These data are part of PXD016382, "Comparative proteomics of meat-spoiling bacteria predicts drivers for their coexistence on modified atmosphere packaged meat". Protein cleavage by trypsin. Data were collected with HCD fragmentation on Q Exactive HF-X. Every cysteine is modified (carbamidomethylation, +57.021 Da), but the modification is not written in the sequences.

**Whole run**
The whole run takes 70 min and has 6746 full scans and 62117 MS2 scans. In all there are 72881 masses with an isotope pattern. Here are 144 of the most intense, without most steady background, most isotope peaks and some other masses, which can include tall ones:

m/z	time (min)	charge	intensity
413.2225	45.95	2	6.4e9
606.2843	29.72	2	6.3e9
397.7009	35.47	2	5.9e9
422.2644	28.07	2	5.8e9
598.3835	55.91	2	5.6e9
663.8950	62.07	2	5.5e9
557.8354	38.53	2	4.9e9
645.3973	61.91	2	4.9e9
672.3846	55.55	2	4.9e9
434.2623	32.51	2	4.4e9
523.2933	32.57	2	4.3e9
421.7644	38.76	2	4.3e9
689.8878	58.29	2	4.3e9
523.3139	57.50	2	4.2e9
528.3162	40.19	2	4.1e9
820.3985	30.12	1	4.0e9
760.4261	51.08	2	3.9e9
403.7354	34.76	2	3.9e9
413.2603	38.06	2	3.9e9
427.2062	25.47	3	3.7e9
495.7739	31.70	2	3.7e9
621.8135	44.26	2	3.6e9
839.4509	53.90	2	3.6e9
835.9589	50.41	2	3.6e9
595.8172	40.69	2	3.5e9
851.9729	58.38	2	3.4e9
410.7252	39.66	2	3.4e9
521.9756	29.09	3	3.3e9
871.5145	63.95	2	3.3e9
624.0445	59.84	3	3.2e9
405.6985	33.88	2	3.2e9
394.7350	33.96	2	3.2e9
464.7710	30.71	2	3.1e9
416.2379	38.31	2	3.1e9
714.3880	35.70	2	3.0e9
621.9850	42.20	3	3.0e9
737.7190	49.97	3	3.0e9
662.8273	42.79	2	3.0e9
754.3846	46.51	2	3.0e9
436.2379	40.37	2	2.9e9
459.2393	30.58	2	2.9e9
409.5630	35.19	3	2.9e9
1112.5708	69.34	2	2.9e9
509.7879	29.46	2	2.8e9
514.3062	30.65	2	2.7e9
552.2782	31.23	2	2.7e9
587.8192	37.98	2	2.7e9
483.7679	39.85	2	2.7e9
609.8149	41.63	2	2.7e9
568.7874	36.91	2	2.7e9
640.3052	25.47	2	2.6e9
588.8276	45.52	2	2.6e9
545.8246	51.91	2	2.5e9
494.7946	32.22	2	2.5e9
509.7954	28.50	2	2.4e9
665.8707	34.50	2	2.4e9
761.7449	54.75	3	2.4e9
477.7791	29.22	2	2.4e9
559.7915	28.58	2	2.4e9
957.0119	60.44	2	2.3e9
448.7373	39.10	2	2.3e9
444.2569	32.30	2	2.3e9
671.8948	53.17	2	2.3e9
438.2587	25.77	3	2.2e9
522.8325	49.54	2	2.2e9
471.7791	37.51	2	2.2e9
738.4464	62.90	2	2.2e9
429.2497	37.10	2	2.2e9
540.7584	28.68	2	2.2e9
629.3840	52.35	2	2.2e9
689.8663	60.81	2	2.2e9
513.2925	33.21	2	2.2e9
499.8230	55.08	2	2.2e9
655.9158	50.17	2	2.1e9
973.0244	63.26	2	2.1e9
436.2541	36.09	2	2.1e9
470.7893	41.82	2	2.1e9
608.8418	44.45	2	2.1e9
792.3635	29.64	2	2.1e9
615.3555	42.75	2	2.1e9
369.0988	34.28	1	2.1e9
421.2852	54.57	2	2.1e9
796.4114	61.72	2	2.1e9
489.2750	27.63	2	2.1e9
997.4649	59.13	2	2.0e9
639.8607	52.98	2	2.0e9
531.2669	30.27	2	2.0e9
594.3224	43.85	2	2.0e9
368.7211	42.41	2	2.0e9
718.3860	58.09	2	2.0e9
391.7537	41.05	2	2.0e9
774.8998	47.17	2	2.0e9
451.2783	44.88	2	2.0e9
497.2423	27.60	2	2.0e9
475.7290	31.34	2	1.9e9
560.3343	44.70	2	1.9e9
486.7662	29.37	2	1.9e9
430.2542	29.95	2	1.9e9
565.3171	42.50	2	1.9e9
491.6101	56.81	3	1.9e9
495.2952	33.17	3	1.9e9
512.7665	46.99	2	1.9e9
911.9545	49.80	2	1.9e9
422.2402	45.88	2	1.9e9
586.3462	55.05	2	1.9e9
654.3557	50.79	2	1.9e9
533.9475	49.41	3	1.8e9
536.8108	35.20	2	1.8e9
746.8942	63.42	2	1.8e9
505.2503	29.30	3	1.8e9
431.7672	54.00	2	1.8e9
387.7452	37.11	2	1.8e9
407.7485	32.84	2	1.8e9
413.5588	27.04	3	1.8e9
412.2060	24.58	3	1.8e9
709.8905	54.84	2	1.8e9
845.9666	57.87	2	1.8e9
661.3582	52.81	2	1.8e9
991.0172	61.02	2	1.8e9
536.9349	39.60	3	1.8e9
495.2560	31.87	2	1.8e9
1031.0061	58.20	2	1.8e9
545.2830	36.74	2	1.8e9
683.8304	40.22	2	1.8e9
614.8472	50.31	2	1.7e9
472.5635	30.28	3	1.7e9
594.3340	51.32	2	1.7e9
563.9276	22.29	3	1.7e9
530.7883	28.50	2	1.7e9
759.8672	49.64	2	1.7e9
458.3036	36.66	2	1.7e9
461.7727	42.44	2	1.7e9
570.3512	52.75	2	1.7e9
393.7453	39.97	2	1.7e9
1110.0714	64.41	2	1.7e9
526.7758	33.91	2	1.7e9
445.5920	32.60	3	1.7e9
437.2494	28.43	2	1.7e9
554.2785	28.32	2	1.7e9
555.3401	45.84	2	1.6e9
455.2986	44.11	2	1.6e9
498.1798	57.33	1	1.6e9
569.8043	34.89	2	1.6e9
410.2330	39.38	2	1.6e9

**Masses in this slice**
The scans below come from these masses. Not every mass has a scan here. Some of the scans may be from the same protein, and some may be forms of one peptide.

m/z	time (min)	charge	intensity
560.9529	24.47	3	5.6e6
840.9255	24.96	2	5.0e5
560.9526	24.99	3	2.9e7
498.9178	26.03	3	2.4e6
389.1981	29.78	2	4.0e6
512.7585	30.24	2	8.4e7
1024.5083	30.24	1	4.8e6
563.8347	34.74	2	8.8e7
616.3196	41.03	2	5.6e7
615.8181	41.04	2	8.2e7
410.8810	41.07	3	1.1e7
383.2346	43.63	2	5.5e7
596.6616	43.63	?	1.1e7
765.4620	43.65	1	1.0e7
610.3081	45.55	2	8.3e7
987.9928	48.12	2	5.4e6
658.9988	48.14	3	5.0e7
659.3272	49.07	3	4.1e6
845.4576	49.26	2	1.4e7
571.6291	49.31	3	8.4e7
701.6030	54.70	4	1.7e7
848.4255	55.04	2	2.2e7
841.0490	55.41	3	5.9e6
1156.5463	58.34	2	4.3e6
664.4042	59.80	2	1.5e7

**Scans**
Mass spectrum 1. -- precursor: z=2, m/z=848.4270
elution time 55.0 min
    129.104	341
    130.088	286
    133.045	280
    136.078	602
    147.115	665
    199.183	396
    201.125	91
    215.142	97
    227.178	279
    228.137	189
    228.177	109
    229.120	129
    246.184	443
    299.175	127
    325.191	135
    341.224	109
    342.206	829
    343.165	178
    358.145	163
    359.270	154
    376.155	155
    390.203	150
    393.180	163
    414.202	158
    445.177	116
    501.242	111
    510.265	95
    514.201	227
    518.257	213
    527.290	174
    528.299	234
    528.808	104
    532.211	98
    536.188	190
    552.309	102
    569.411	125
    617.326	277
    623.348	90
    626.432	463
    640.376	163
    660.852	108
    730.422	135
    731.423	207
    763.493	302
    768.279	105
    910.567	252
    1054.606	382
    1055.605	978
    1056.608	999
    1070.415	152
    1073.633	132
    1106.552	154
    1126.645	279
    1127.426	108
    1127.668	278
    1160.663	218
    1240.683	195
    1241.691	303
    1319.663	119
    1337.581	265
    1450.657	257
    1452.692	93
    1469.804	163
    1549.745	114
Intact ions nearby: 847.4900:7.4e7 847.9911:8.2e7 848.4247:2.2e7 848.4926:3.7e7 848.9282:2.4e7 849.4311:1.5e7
Peak labels:
| m/z | ion |
|---|---|
| 147.115 | y1 +K |
| 246.184 | y2 +V |
| 359.270 | y3 +L |
| 569.411 | y5 +PL |
| 626.432 | y6 +G |
| 763.493 | y7 +H |
| 910.567 | y8 +F |
| 1073.633 | y9 +Y |
| 1160.663 | y10 +S |
| 660.852 | y11 2+ +C |
| 376.155 | b3 +(pyro)-QTY |
| 536.188 | b4 +C |
| 1070.415 | b8 |
| 1337.581 | b11 +GPL |
| 1450.657 | b12 +L |
| 1549.745 | b13 +V |
| 129.104 | y1-H2O |
| 130.088 | y1-NH3 |
| 1056.608 | y9-NH3 |
| 528.808 | y9-NH3 2+ |
| 358.145 | b3-H2O |
| 768.279 | b6-H2O |
| 133.045 | C(cam) immonium |
| 136.078 | Y immonium |
Top candidate: (pyro)-QTYCSYFHGPLLVK
Confidence in the match: firm, 99%
Probably mixed in: LLDLNAPNIIVQNEK (2+), giving b2 227.178, b3 342.206, y3 390.203, b6 640.376, y6 730.422, y9 1054.606

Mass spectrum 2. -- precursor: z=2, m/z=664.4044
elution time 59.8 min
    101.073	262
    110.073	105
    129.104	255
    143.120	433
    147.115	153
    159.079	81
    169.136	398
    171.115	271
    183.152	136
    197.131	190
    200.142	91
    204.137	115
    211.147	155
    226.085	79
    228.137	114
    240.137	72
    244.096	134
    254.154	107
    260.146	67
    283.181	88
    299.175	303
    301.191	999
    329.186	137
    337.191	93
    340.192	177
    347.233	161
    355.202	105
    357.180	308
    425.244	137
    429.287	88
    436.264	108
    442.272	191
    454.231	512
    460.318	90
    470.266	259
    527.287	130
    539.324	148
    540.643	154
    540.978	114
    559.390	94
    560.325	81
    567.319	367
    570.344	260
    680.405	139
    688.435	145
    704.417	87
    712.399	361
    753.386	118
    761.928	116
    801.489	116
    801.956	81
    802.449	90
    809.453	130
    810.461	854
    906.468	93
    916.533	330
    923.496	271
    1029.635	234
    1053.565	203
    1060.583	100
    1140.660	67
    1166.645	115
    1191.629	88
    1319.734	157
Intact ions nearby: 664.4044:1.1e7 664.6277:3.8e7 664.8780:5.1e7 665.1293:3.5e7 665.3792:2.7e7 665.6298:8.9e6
Peak labels:
| m/z | ion |
|---|---|
| 147.115 | y1 +K |
| 347.233 | y3 +SL |
| 460.318 | y4 +I |
| 559.390 | y5 +V |
| 688.435 | y6 +E |
| 1029.635 | y9 +LDI |
| 171.115 | b2 +GI |
| 299.175 | b3 +Q |
| 527.287 | b5 +LD |
| 129.104 | y1-H2O |
| 1140.660 | y10-NH3 |
| 570.344 | y10-H2O 2+ |
| 143.120 | a2 |
| 357.180 | internal QLD |
| 470.266 | internal IQLD |
| 101.073 | Q immonium |
Top candidate: GIQLDIEVISLK
Confidence in the match: firm, 99%

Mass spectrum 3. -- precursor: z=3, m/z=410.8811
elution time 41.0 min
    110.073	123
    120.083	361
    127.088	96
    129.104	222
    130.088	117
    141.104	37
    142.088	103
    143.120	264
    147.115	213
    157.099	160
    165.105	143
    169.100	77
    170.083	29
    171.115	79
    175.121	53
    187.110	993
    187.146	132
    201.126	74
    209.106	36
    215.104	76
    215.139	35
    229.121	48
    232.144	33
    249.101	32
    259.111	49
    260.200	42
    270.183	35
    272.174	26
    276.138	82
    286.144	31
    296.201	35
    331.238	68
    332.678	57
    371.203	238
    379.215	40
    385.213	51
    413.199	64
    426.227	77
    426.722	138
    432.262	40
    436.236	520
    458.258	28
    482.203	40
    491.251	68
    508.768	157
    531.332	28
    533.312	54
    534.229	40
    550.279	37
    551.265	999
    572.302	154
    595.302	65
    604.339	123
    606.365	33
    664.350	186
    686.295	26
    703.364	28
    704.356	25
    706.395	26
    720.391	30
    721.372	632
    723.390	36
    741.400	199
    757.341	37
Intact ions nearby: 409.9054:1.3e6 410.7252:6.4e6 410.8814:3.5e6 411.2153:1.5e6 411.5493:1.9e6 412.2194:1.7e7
Peak labels:
| m/z | ion |
|---|---|
| 147.115 | y1 +K |
| 260.200 | y2 +L |
| 331.238 | y3 +A |
| 604.339 | y6 +ASD |
| 741.400 | y7 +H |
| 371.203 | y7 2+ |
| 508.768 | y9 2+ +FQ |
| 215.104 | b2 +DV |
| 129.104 | y1-H2O |
| 130.088 | y1-NH3 |
| 723.390 | y7-H2O |
| 426.227 | y8-H2O 2+ |
| 426.722 | y8-NH3 2+ |
| 187.110 | a2 |
| 413.199 | internal FQH |
| 110.073 | H immonium |
| 120.083 | F immonium |
Top candidate: DVFQHASDALK
Confidence in the match: firm, 99%

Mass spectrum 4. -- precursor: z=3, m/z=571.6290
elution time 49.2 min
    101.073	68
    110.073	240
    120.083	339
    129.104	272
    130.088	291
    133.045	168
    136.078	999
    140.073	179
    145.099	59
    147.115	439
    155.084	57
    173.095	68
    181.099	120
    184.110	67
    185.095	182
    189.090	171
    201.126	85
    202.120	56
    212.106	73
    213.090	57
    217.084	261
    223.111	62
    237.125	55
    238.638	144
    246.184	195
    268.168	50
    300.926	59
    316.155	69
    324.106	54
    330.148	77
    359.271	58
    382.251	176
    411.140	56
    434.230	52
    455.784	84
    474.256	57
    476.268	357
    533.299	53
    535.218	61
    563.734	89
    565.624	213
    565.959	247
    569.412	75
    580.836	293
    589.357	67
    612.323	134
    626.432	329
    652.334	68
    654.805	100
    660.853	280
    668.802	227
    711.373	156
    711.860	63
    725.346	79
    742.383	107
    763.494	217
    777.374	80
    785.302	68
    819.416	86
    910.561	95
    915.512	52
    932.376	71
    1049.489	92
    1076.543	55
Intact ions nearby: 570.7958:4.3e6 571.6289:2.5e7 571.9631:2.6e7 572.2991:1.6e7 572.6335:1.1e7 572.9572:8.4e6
Relative to scan 1, the neutral mass is about 17.03 Da heavier. Shared peaks include scan 1's y1, y2, y3, y5, y6, y7, y8 and y11 2+.
Peak labels:
| m/z | ion |
|---|---|
| 147.115 | y1 +K |
| 246.184 | y2 +V |
| 359.271 | y3 +L |
| 569.412 | y5 +PL |
| 626.432 | y6 +G |
| 763.494 | y7 +H |
| 382.251 | y7 2+ |
| 910.561 | y8 +F |
| 455.784 | y8 2+ |
| 580.836 | y10 2+ +SY |
| 660.853 | y11 2+ +C |
| 742.383 | y12 2+ +Y |
| 129.104 | y1-H2O |
| 130.088 | y1-NH3 |
| 652.334 | y11-NH3 2+ |
| 212.106 | b2-H2O |
| 213.090 | b2-NH3 |
| 785.302 | b6-H2O |
| 932.376 | b7-H2O |
| 535.218 | b8-H2O 2+ |
| 563.734 | b9-H2O 2+ |
| 668.802 | b11-H2O 2+ |
| 725.346 | b12-H2O 2+ |
| 101.073 | a1 |
| 202.120 | a2 |
| 565.624 | precursor-H2O 3+ |
| 155.084 | internal GP |
| 268.168 | internal GPL |
| 324.106 | internal YC |
| 411.140 | internal YCS |
| 110.073 | H immonium |
| 120.083 | F immonium |
| 133.045 | C(cam) immonium |
| 136.078 | Y immonium |
| 565.959 | precursor-H2O 3+ 13C |
Top candidate: QTYCSYFHGPLLVK
Confidence in the match: firm, 99%

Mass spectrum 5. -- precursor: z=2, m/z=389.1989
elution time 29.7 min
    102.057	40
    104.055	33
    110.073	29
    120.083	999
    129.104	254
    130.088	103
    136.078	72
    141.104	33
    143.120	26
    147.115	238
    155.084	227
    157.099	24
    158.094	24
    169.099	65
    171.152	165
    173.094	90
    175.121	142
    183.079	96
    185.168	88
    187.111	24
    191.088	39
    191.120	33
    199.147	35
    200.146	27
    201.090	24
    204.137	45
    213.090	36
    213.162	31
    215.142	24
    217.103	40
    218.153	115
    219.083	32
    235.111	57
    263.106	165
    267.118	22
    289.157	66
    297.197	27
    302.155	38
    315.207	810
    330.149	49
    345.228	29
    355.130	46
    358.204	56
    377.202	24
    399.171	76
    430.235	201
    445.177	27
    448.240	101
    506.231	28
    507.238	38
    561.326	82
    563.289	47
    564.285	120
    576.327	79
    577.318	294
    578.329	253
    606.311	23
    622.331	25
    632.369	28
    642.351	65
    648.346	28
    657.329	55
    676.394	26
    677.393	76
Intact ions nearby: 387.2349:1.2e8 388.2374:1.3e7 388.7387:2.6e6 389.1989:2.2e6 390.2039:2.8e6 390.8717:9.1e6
Peak labels:
| m/z | ion |
|---|---|
| 147.115 | y1 +K |
| 218.153 | y2 +A |
| 315.207 | y3 +P |
| 430.235 | y4 +D |
| 289.157 | y5 2+ +F |
| 648.346 | y6 +A |
| 201.090 | b2 +EA |
| 129.104 | y1-H2O |
| 130.088 | y1-NH3 |
| 297.197 | y3-H2O |
| 183.079 | b2-H2O |
| 330.149 | b3-H2O |
| 445.177 | b4-H2O |
| 102.057 | a1 |
| 173.094 | a2 |
| 141.104 | internal PA-CO |
| 169.099 | internal PA |
| 213.090 | internal DP |
| 235.111 | internal FD-CO |
| 263.106 | internal FD |
| 120.083 | F immonium |
Top candidate: EAFDPAK
Confidence in the match: firm, 98%

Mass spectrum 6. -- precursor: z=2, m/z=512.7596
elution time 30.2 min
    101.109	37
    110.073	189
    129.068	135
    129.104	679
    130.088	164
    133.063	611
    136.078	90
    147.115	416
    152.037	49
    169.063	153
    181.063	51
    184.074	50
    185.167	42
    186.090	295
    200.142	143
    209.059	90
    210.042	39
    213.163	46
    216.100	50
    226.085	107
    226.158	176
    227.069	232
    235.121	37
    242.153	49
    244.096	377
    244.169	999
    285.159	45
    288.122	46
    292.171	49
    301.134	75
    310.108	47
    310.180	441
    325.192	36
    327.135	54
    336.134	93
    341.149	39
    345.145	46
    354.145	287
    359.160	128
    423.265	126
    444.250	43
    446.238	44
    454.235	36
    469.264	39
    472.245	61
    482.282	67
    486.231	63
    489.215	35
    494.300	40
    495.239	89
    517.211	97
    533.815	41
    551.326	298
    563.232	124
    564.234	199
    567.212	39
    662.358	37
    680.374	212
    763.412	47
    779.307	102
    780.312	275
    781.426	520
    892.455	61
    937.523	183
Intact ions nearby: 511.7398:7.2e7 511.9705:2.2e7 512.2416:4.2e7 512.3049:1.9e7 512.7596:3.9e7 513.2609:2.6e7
Peak labels:
| m/z | ion |
|---|---|
| 147.115 | y1 +K |
| 310.180 | y2 +Y |
| 423.265 | y3 +I |
| 494.300 | y4 +A |
| 551.326 | y5 +G |
| 680.374 | y6 +E |
| 781.426 | y7 +T |
| 244.096 | b2 +DQ |
| 345.145 | b3 +T |
| 129.104 | y1-H2O |
| 130.088 | y1-NH3 |
| 292.171 | y2-H2O |
| 662.358 | y6-H2O |
| 763.412 | y7-H2O |
| 892.455 | y8-NH3 |
| 446.238 | y8-H2O 2+ |
| 226.085 | b2-H2O |
| 227.069 | b2-NH3 |
| 327.135 | b3-H2O |
| 216.100 | a2 |
| 242.153 | internal GAI |
| 288.122 | internal TEG |
| 341.149 | internal QTE-H2O |
| 359.160 | internal QTE |
| 101.109 | K immonium |
| 136.078 | Y immonium |
Top candidate: DQTEGAIYK
Confidence in the match: firm, 99%

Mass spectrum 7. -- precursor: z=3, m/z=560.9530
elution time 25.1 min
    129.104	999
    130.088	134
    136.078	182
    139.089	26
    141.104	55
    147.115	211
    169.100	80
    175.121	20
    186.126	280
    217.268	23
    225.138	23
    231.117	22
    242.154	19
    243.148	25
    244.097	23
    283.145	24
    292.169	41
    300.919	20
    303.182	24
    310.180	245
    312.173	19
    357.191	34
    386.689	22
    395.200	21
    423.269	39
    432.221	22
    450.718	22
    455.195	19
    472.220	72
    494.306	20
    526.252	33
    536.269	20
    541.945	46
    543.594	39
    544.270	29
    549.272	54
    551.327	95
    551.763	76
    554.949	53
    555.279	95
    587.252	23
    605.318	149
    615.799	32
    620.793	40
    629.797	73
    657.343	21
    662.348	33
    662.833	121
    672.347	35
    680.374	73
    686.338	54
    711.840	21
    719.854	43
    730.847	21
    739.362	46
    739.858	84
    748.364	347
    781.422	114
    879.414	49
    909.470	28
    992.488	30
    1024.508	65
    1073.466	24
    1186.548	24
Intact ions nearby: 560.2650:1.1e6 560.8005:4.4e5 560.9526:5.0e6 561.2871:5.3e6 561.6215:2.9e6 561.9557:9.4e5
Relative to scan 6, the neutral mass is about 656.33 Da heavier. Shared peaks include scan 6's y1, y2, y3, y4, y5, y6 and y7.
Peak labels:
| m/z | ion |
|---|---|
| 147.115 | y1 +K |
| 310.180 | y2 +Y |
| 423.269 | y3 +I |
| 494.306 | y4 +A |
| 551.327 | y5 +G |
| 680.374 | y6 +E |
| 781.422 | y7 +T |
| 1024.508 | y9 +DQ |
| 605.318 | y11 2+ +GK |
| 662.833 | y12 2+ +N(deam) |
| 719.854 | y13 2+ +N |
| 748.364 | y14 2+ +G |
| 541.945 | y15 3+ +K |
| 186.126 | b2 +GK |
| 243.148 | b3 +G |
| 357.191 | b4 +N |
| 472.220 | b5 +N(deam) |
| 657.343 | b7 +GK |
| 386.689 | b8 2+ +D |
| 450.718 | b9 2+ +Q |
| 629.797 | b13 2+ |
| 686.338 | b14 2+ +I |
| 129.104 | y1-H2O |
| 130.088 | y1-NH3 |
| 292.169 | y2-H2O |
| 739.362 | y14-H2O 2+ |
| 739.858 | y14-NH3 2+ |
| 169.100 | b2-NH3 |
| 225.138 | b3-H2O |
| 455.195 | b5-NH3 |
| 620.793 | b13-H2O 2+ |
| 554.949 | precursor-H2O 3+ |
| 555.279 | precursor-NH3 3+ |
| 242.154 | internal GAI |
| 244.097 | internal DQ |
| 136.078 | Y immonium |
Top candidate: GKGNN(deam)GKDQTEGAIYK
Confidence in the match: firm, 99%

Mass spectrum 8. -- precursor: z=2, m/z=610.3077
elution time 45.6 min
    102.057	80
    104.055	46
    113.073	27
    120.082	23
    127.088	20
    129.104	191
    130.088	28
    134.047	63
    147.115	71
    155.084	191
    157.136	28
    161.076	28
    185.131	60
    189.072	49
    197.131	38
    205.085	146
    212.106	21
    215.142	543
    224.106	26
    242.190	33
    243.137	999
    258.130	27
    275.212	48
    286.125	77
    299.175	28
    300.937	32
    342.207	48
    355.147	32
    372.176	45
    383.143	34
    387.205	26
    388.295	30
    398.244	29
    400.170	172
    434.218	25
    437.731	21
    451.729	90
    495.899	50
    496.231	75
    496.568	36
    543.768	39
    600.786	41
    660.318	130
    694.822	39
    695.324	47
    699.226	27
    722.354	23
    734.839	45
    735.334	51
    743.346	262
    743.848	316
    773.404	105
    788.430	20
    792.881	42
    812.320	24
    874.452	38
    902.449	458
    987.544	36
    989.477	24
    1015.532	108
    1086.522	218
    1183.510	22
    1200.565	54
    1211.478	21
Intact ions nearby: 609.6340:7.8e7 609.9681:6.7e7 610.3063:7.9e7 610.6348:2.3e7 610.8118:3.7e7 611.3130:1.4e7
Peak labels:
| m/z | ion |
|---|---|
| 134.047 | y1 +D |
| 205.085 | y2 +A |
| 434.218 | b3 +NRY |
| 660.318 | b5 +PE |
| 773.404 | b6 +I |
| 387.205 | b6 2+ |
| 902.449 | b7 +E |
| 451.729 | b7 2+ |
| 1015.532 | b8 +L |
| 874.452 | a7 |
| 987.544 | a8 |
| 102.057 | E immonium |
Top candidate: NRYPEIELAD
Confidence in the match: firm, 99%

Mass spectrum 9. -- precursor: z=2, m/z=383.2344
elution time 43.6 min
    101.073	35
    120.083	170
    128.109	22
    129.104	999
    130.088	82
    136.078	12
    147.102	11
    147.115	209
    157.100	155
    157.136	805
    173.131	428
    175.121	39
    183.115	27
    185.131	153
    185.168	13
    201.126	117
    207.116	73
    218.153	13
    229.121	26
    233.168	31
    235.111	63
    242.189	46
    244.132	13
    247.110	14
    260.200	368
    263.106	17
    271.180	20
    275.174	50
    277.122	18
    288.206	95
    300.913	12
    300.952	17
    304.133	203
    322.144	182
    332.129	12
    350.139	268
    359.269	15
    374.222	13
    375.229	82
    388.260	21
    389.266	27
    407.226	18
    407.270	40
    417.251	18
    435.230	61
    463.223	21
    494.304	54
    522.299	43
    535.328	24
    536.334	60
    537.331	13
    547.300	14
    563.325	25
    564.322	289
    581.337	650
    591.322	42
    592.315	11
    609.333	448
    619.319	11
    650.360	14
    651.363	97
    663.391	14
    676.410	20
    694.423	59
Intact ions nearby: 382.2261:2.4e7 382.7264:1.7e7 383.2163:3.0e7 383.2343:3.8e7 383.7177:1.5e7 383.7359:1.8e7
Peak labels:
| m/z | ion |
|---|---|
| 147.115 | y1 +K |
| 260.200 | y2 +I |
| 407.270 | y3 +F |
| 494.304 | y4 +S |
| 581.337 | y5 +S |
| 694.423 | y6 +L |
| 185.131 | b2 +AL |
| 129.104 | y1-H2O |
| 130.088 | y1-NH3 |
| 242.189 | y2-H2O |
| 563.325 | y5-H2O |
| 676.410 | y6-H2O |
| 157.136 | a2 |
| 304.133 | internal SSF-H2O |
| 322.144 | internal SSF |
| 435.230 | internal LSSF |
| 120.083 | F immonium |
Top candidate: ALSSFIK
Confidence in the match: firm, 99%
Probably mixed in: GVSFDLK (2+), giving b2 157.100, b3 244.132, y3 375.229, y4 522.299, y5 609.333, b6 619.319

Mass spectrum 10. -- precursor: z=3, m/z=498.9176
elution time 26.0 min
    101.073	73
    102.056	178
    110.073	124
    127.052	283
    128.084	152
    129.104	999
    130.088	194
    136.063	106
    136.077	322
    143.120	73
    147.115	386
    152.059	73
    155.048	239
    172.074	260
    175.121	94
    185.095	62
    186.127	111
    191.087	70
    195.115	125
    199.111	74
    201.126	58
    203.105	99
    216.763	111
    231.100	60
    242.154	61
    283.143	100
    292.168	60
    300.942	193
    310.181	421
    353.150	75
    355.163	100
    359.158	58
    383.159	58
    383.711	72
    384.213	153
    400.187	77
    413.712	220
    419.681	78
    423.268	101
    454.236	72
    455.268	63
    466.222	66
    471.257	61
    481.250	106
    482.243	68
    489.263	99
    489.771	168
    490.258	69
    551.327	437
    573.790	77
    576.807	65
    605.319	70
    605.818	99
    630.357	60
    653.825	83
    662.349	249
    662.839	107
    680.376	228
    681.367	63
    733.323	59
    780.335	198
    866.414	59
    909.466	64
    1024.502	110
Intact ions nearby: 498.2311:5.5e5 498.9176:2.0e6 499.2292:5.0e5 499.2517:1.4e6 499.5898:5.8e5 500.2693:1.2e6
Compared with scan 6, the neutral mass is about 470.23 Da heavier. The peaks in common include scan 6's y1, y2, y3, y5 and y6.
Peak labels:
| m/z | ion |
|---|---|
| 147.115 | y1 +K |
| 310.181 | y2 +Y |
| 423.268 | y3 +I |
| 551.327 | y5 +GA |
| 680.376 | y6 +E |
| 1024.502 | y9 +DQT |
| 576.807 | y10 2+ +K |
| 605.319 | y11 2+ +G |
| 172.074 | b2 +GN |
| 129.104 | y1-H2O |
| 130.088 | y1-NH3 |
| 292.168 | y2-H2O |
| 653.825 | y12-NH3 2+ |
| 155.048 | b2-NH3 |
| 242.154 | internal GAI |
| 101.073 | Q immonium |
| 102.056 | E immonium |
| 136.077 | Y immonium |
| 605.818 | y11 2+ 13C |
Top candidate: GNNGKDQTEGAIYK
Confidence in the match: firm, 99%

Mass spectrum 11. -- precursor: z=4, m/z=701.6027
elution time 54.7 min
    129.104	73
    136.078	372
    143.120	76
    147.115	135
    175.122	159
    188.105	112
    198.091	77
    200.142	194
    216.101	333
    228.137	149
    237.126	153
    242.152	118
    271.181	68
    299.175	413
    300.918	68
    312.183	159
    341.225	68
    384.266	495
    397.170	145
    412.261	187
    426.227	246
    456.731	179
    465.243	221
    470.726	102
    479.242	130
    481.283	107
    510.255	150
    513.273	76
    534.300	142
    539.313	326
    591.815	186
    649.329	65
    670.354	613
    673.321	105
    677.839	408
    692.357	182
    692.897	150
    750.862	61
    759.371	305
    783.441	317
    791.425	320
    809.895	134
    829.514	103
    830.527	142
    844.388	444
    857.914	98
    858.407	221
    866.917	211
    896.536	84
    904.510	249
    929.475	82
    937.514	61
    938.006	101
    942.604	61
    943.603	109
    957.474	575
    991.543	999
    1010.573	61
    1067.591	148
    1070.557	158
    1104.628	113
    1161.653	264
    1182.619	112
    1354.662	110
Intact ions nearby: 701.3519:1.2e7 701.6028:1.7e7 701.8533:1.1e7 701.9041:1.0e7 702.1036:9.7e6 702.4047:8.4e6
Peak labels:
| m/z | ion |
|---|---|
| 175.122 | y1 +R |
| 312.183 | y2 +H |
| 426.227 | y3 +N |
| 539.313 | y4 +L |
| 670.354 | y5 +M |
| 783.441 | y6 +L |
| 1010.573 | y8 +NL |
| 1067.591 | y9 +G |
| 534.300 | y9 2+ |
| 1182.619 | y10 +N(deam) |
| 591.815 | y10 2+ |
| 649.329 | y11 2+ +D |
| 1354.662 | y12 +G |
| 677.839 | y12 2+ |
| 759.371 | y13 2+ +Y |
| 809.895 | y14 2+ +T |
| 866.917 | y15 2+ +N |
| 397.170 | b3 +VCH |
| 510.255 | b4 +L |
| 673.321 | b5 +Y |
| 844.388 | b7 +GN |
| 957.474 | b8 +L |
| 479.242 | b8 2+ |
| 1070.557 | b9 +L |
| 750.862 | y13-NH3 2+ |
| 857.914 | y15-H2O 2+ |
| 858.407 | y15-NH3 2+ |
| 470.726 | b8-NH3 2+ |
| 929.475 | a8 |
| 188.105 | internal NT-CO |
| 198.091 | internal NT-H2O |
| 200.142 | internal NL-CO |
| 216.101 | internal NT |
| 228.137 | internal NL |
| 341.225 | internal NLL |
| 136.078 | Y immonium |
Top candidate: VCHLYGNLLNTYGDN(deam)GNLLMLNHR as its M+1 isotope
Confidence in the match: good, 90%

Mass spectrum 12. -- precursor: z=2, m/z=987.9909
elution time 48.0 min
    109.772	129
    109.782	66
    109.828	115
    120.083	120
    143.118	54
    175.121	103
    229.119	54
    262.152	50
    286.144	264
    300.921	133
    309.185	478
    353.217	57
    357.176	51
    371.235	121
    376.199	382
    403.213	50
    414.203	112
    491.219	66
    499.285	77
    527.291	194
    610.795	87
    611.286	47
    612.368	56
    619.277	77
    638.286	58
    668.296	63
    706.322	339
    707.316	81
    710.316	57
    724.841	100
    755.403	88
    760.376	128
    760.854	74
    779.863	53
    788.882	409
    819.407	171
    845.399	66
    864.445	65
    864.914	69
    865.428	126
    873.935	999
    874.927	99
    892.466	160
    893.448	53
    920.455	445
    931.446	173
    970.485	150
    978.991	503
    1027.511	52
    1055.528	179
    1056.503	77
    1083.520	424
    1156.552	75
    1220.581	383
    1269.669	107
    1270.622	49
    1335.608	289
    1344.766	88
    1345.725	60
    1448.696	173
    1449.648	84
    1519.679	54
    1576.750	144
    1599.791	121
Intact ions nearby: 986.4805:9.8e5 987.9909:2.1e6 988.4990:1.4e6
Peak labels:
| m/z | ion |
|---|---|
| 175.121 | y1 +R |
| 262.152 | y2 +S |
| 376.199 | y3 +N |
| 491.219 | y4 +D |
| 619.277 | y5 +Q |
| 706.322 | y6 +S |
| 819.407 | y7 +L |
| 920.455 | y8 +T |
| 1083.520 | y9 +Y |
| 1220.581 | y10 +H |
| 610.795 | y10 2+ |
| 1335.608 | y11 +D |
| 1448.696 | y12 +L |
| 724.841 | y12 2+ |
| 760.376 | y13 2+ +A |
| 1576.750 | y14 +G |
| 788.882 | y14 2+ |
| 873.935 | y16 2+ +GI |
| 931.446 | y17 2+ +D |
| 229.119 | b2 +ID |
| 286.144 | b3 +G |
| 527.291 | b6 +IGA |
| 755.403 | b8 +LD |
| 892.466 | b9 +H |
| 1055.528 | b10 +Y |
| 1269.669 | b12 +TL |
| 1599.791 | b15 +SQD |
| 779.863 | y14-H2O 2+ |
| 865.428 | y16-NH3 2+ |
| 978.991 | precursor-H2O 2+ |
Top candidate: IDGIGALDHYTLSQDNSR
Confidence in the match: firm, 99%

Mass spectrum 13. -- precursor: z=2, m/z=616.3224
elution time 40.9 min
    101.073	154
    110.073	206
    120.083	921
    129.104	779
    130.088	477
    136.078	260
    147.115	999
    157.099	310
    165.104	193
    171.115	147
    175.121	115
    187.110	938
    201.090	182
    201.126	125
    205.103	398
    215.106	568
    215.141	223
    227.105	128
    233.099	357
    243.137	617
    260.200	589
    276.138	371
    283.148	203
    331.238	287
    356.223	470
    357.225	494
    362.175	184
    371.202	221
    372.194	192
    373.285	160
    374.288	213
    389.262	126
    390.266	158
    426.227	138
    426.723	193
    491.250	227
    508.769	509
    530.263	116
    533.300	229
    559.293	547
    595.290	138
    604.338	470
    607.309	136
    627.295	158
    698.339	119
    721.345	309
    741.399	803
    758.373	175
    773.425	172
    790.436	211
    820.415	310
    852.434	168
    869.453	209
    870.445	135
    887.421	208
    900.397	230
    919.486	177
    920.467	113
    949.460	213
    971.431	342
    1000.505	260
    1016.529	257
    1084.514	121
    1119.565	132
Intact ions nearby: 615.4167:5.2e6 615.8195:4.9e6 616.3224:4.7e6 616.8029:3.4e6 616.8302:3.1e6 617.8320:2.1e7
Peak labels:
| m/z | ion |
|---|---|
| 147.115 | y1 +K |
| 260.200 | y2 +L |
| 331.238 | y3 +A |
| 533.300 | y5 +SD |
| 604.338 | y6 +A |
| 741.399 | y7 +H |
| 371.202 | y7 2+ |
| 869.453 | y8 +Q |
| 1016.529 | y9 +F |
| 508.769 | y9 2+ |
| 215.106 | b2 +DV |
| 362.175 | b3 +F |
| 627.295 | b5 +QH |
| 698.339 | b6 +A |
| 900.397 | b8 +SD |
| 971.431 | b9 +A |
| 1084.514 | b10 +L |
| 129.104 | y1-H2O |
| 130.088 | y1-NH3 |
| 852.434 | y8-NH3 |
| 426.227 | y8-H2O 2+ |
| 426.723 | y8-NH3 2+ |
| 187.110 | a2 |
| 607.309 | precursor-NH3 2+ |
| 276.138 | internal FQ |
| 101.073 | Q immonium |
| 110.073 | H immonium |
| 120.083 | F immonium |
Top candidate: DVFQHASDALK as its M+1 isotope
Confidence in the match: firm, 99%

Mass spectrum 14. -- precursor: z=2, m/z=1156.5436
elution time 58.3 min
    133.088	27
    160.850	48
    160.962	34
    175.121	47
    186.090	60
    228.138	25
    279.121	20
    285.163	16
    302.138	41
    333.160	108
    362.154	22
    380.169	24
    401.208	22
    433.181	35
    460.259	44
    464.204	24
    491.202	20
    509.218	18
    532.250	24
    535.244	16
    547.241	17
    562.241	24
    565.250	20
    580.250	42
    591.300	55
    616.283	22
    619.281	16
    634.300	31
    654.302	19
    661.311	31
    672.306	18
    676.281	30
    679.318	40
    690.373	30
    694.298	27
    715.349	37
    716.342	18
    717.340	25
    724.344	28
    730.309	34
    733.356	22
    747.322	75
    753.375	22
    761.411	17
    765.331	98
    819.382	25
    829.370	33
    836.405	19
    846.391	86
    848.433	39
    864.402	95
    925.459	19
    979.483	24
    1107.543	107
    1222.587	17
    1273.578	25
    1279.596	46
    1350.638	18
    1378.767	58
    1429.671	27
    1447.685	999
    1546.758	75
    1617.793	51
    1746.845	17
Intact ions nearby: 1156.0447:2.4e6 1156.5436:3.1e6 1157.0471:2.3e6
Peak labels:
| m/z | ion |
|---|---|
| 175.121 | y1 +R |
| 460.259 | y4 +GLD |
| 591.300 | y5 +M |
| 690.373 | y6 +V |
| 761.411 | y7 +A |
| 848.433 | y8 +S |
| 979.483 | y9 +M |
| 1107.543 | y11 +GA |
| 1222.587 | y12 +D |
| 1279.596 | y13 +G |
| 1350.638 | y14 +A |
| 1447.685 | y15 +P |
| 724.344 | y15 2+ |
| 1546.758 | y16 +V |
| 1617.793 | y17 +A |
| 1746.845 | y18 +E |
| 186.090 | b2 +GQ |
| 333.160 | b3 +F |
| 464.204 | b4 +M |
| 565.250 | b5 +T |
| 694.298 | b6 +E |
| 765.331 | b7 +A |
| 864.402 | b8 +V |
| 1429.671 | y15-H2O |
| 715.349 | y15-H2O 2+ |
| 547.241 | b5-H2O |
| 676.281 | b6-H2O |
| 747.322 | b7-H2O |
| 846.391 | b8-H2O |
| 836.405 | a8 |
| 279.121 | internal FM |
| 302.138 | internal TEA |
| 380.169 | internal FMT |
| 401.208 | internal TEAV |
| 433.181 | internal MTEA |
| 509.218 | internal FMTE |
Top candidate: GQFMTEAVPAGDGAMSAVMGLDR as its M+1 isotope
Confidence in the match: firm, 99%

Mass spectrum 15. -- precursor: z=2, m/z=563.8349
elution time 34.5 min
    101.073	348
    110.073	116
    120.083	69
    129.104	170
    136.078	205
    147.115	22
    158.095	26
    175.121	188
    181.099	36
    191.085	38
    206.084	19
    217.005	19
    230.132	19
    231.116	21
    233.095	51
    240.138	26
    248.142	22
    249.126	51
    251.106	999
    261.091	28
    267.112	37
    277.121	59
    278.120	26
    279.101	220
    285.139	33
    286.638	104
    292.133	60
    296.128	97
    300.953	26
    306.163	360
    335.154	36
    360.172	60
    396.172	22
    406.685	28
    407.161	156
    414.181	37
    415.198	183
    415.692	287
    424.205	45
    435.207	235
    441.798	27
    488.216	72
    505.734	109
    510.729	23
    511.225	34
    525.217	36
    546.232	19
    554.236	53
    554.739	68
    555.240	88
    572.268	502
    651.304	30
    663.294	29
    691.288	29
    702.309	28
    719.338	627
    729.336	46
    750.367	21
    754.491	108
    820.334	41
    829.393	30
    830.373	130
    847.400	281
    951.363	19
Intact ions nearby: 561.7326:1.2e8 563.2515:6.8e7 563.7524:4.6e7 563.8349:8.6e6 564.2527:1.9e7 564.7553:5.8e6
Peak labels:
| m/z | ion |
|---|---|
| 147.115 | y1 +K |
| 754.491 | y7 |
| 441.798 | y8 2+ +K |
| 129.104 | y1-H2O |
Top candidate: DEKPLGIVQK
Confidence in the match: good, 90%

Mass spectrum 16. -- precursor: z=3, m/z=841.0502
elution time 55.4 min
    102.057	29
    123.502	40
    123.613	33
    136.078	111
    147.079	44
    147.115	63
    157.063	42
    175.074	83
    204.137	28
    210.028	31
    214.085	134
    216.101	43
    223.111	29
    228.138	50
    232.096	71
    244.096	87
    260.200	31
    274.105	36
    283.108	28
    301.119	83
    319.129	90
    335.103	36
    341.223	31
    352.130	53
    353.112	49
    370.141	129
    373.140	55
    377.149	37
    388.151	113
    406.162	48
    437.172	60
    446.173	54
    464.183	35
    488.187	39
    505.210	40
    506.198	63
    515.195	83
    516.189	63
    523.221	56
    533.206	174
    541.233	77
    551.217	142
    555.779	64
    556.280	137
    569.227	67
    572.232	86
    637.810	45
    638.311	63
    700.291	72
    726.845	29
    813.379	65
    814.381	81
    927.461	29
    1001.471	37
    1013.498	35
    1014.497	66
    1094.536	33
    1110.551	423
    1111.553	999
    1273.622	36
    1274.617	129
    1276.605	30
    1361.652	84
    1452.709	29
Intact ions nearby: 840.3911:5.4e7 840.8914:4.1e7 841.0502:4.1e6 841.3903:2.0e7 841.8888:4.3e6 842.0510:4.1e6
Peak labels:
| m/z | ion |
|---|---|
| 147.115 | y1 +K |
| 204.137 | y2 +G |
| 726.845 | y13 2+ |
| 1001.471 | y18 2+ |
| 244.096 | b2 +NE |
| 373.140 | b3 +E |
| 216.101 | a2 |
| 102.057 | E immonium |
| 136.078 | Y immonium |
Top candidate: NEEFGETYVGFENHN(deam)GMTFLGK
Confidence in the match: tentative, 40%
Competing matches: NEEFGETYVGFEN(deam)HNGMTFLGK [speculative, 10%]; another sequence or form [tentative, 50%]
Same sequence; the site is what is uncertain.

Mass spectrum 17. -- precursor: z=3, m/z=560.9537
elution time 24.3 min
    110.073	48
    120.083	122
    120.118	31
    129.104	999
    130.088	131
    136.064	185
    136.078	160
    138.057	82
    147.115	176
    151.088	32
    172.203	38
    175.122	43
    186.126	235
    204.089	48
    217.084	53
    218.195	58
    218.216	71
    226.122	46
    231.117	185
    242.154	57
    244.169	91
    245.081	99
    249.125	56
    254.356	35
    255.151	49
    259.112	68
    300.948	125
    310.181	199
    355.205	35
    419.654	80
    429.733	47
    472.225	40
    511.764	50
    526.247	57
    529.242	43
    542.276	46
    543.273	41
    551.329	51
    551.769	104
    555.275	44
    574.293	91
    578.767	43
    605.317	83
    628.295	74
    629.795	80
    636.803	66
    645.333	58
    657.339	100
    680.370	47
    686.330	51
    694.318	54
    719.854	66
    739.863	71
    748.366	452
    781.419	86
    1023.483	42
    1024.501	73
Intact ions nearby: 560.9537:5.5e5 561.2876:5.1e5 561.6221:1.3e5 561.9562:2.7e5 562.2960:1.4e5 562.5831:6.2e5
The same precursor as scan 7. Shared peaks include scan 7's y2, y5, y6, y7, y9, y11 2+, y13 2+ and y14 2+.
Peak labels:
| m/z | ion |
|---|---|
| 147.115 | y1 +K |
| 310.181 | y2 +Y |
| 551.329 | y5 +GAI |
| 680.370 | y6 +E |
| 781.419 | y7 +T |
| 1024.501 | y9 +DQ |
| 605.317 | y11 2+ +GK |
| 719.854 | y13 2+ +NN(deam) |
| 748.366 | y14 2+ +G |
| 186.126 | b2 +GK |
| 472.225 | b5 +GNN(deam) |
| 529.242 | b6 +G |
| 657.339 | b7 +K |
| 629.795 | b13 2+ |
| 129.104 | y1-H2O |
| 130.088 | y1-NH3 |
| 226.122 | b3-NH3 |
| 555.275 | precursor-NH3 3+ |
| 242.154 | internal GAI |
| 136.078 | Y immonium |
Top candidate: GKGNN(deam)GKDQTEGAIYK
Confidence in the match: good, 90%
Competing matches: GKGN(deam)NGKDQTEGAIYK [speculative, 10%]
Same sequence; the site is what is uncertain.

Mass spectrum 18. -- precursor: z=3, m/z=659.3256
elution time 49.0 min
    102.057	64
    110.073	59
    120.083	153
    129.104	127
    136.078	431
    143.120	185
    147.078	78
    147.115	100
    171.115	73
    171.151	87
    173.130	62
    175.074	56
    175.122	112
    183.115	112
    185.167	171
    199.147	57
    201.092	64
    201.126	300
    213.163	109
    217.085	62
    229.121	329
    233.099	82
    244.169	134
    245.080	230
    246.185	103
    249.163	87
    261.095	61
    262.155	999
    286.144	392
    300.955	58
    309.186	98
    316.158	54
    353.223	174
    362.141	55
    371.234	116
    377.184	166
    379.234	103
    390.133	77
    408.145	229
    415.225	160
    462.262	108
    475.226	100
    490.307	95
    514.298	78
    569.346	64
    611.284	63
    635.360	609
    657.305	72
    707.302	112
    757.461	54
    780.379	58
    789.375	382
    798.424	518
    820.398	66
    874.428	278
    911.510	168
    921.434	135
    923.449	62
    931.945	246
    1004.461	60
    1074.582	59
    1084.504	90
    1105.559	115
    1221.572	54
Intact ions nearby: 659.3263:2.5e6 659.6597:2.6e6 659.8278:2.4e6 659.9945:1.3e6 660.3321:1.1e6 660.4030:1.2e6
Compared with scan 12, this peptide measures about 0.99 Da heavier. The peaks in common include scan 12's b2, b3, y1 and y2. Moved by the same mass: that scan's y3 to 377.184, y6 to 707.302, y7 to 820.398, y8 to 921.434, y9 to 1084.504.
Peak labels:
| m/z | ion |
|---|---|
| 175.122 | y1 +R |
| 262.155 | y2 +S |
| 377.184 | y3 +N(deam) |
| 707.302 | y6 +SQD |
| 820.398 | y7 +L |
| 921.434 | y8 +T |
| 1084.504 | y9 +Y |
| 1221.572 | y10 +H |
| 611.284 | y10 2+ |
| 789.375 | y14 2+ |
| 874.428 | y16 2+ +GI |
| 931.945 | y17 2+ +D |
| 229.121 | b2 +ID |
| 286.144 | b3 +G |
| 201.126 | a2 |
| 143.120 | internal GI-CO |
| 171.115 | internal GI |
| 110.073 | H immonium |
| 136.078 | Y immonium |
Top candidate: IDGIGALDHYTLSQDN(deam)SR
Confidence in the match: firm, 99%

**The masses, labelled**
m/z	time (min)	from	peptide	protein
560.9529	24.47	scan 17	GKGNN(deam)GKDQTEGAIYK (site uncertain)	gatD
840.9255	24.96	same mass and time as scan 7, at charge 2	GKGNN(deam)GKDQTEGAIYK	gatD
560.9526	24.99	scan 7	GKGNN(deam)GKDQTEGAIYK	gatD
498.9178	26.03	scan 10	GNNGKDQTEGAIYK	gatD
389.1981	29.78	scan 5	EAFDPAK	gatD
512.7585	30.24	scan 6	DQTEGAIYK	gatD
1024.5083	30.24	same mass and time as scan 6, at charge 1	DQTEGAIYK	gatD
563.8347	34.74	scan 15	DEKPLGIVQK	gatD
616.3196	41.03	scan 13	DVFQHASDALK as its M+1 isotope	fabD
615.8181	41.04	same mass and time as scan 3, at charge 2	DVFQHASDALK	fabD
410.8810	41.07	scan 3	DVFQHASDALK	fabD
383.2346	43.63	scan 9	ALSSFIK	fabD
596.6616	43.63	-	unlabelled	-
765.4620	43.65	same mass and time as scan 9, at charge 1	ALSSFIK	fabD
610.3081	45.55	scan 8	NRYPEIELAD	gatD
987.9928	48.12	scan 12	IDGIGALDHYTLSQDNSR	gatD
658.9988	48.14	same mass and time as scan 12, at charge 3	IDGIGALDHYTLSQDNSR	gatD
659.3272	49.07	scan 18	IDGIGALDHYTLSQDN(deam)SR	gatD
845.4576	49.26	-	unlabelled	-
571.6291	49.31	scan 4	QTYCSYFHGPLLVK	gatD
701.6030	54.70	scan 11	VCHLYGNLLNTYGDN(deam)GNLLMLNHR as its M+1 isotope	gatD
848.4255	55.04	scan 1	(pyro)-QTYCSYFHGPLLVK	gatD
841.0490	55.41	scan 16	NEEFGETYVGFENHN(deam)GMTFLGK (only a guess)	gatD, if the peptide is right
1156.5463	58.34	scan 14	GQFMTEAVPAGDGAMSAVMGLDR as its M+1 isotope	fabD
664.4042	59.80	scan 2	GIQLDIEVISLK	gatD

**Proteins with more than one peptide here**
- Scans 1, 2, 4, 5, 6, 7, 8, 10, 11, 12, 15, 17 and 18: 10 peptides of Lipid II isoglutaminyl synthase (glutamine-hydrolyzing) subunit GatD (gatD, A0A2R7ZYH1). These scans cover residues 6-29, 34-52, 112-129, 160-199 and 214-223 of its 223 residues. Scan 16 may belong here too.
- Scans 3, 9, 13 and 14: 3 peptides of Malonyl CoA-acyl carrier protein transacylase (fabD, A0A2R7ZZJ1). These scans cover residues 30-40, 115-137 and 277-283 of its 312 residues.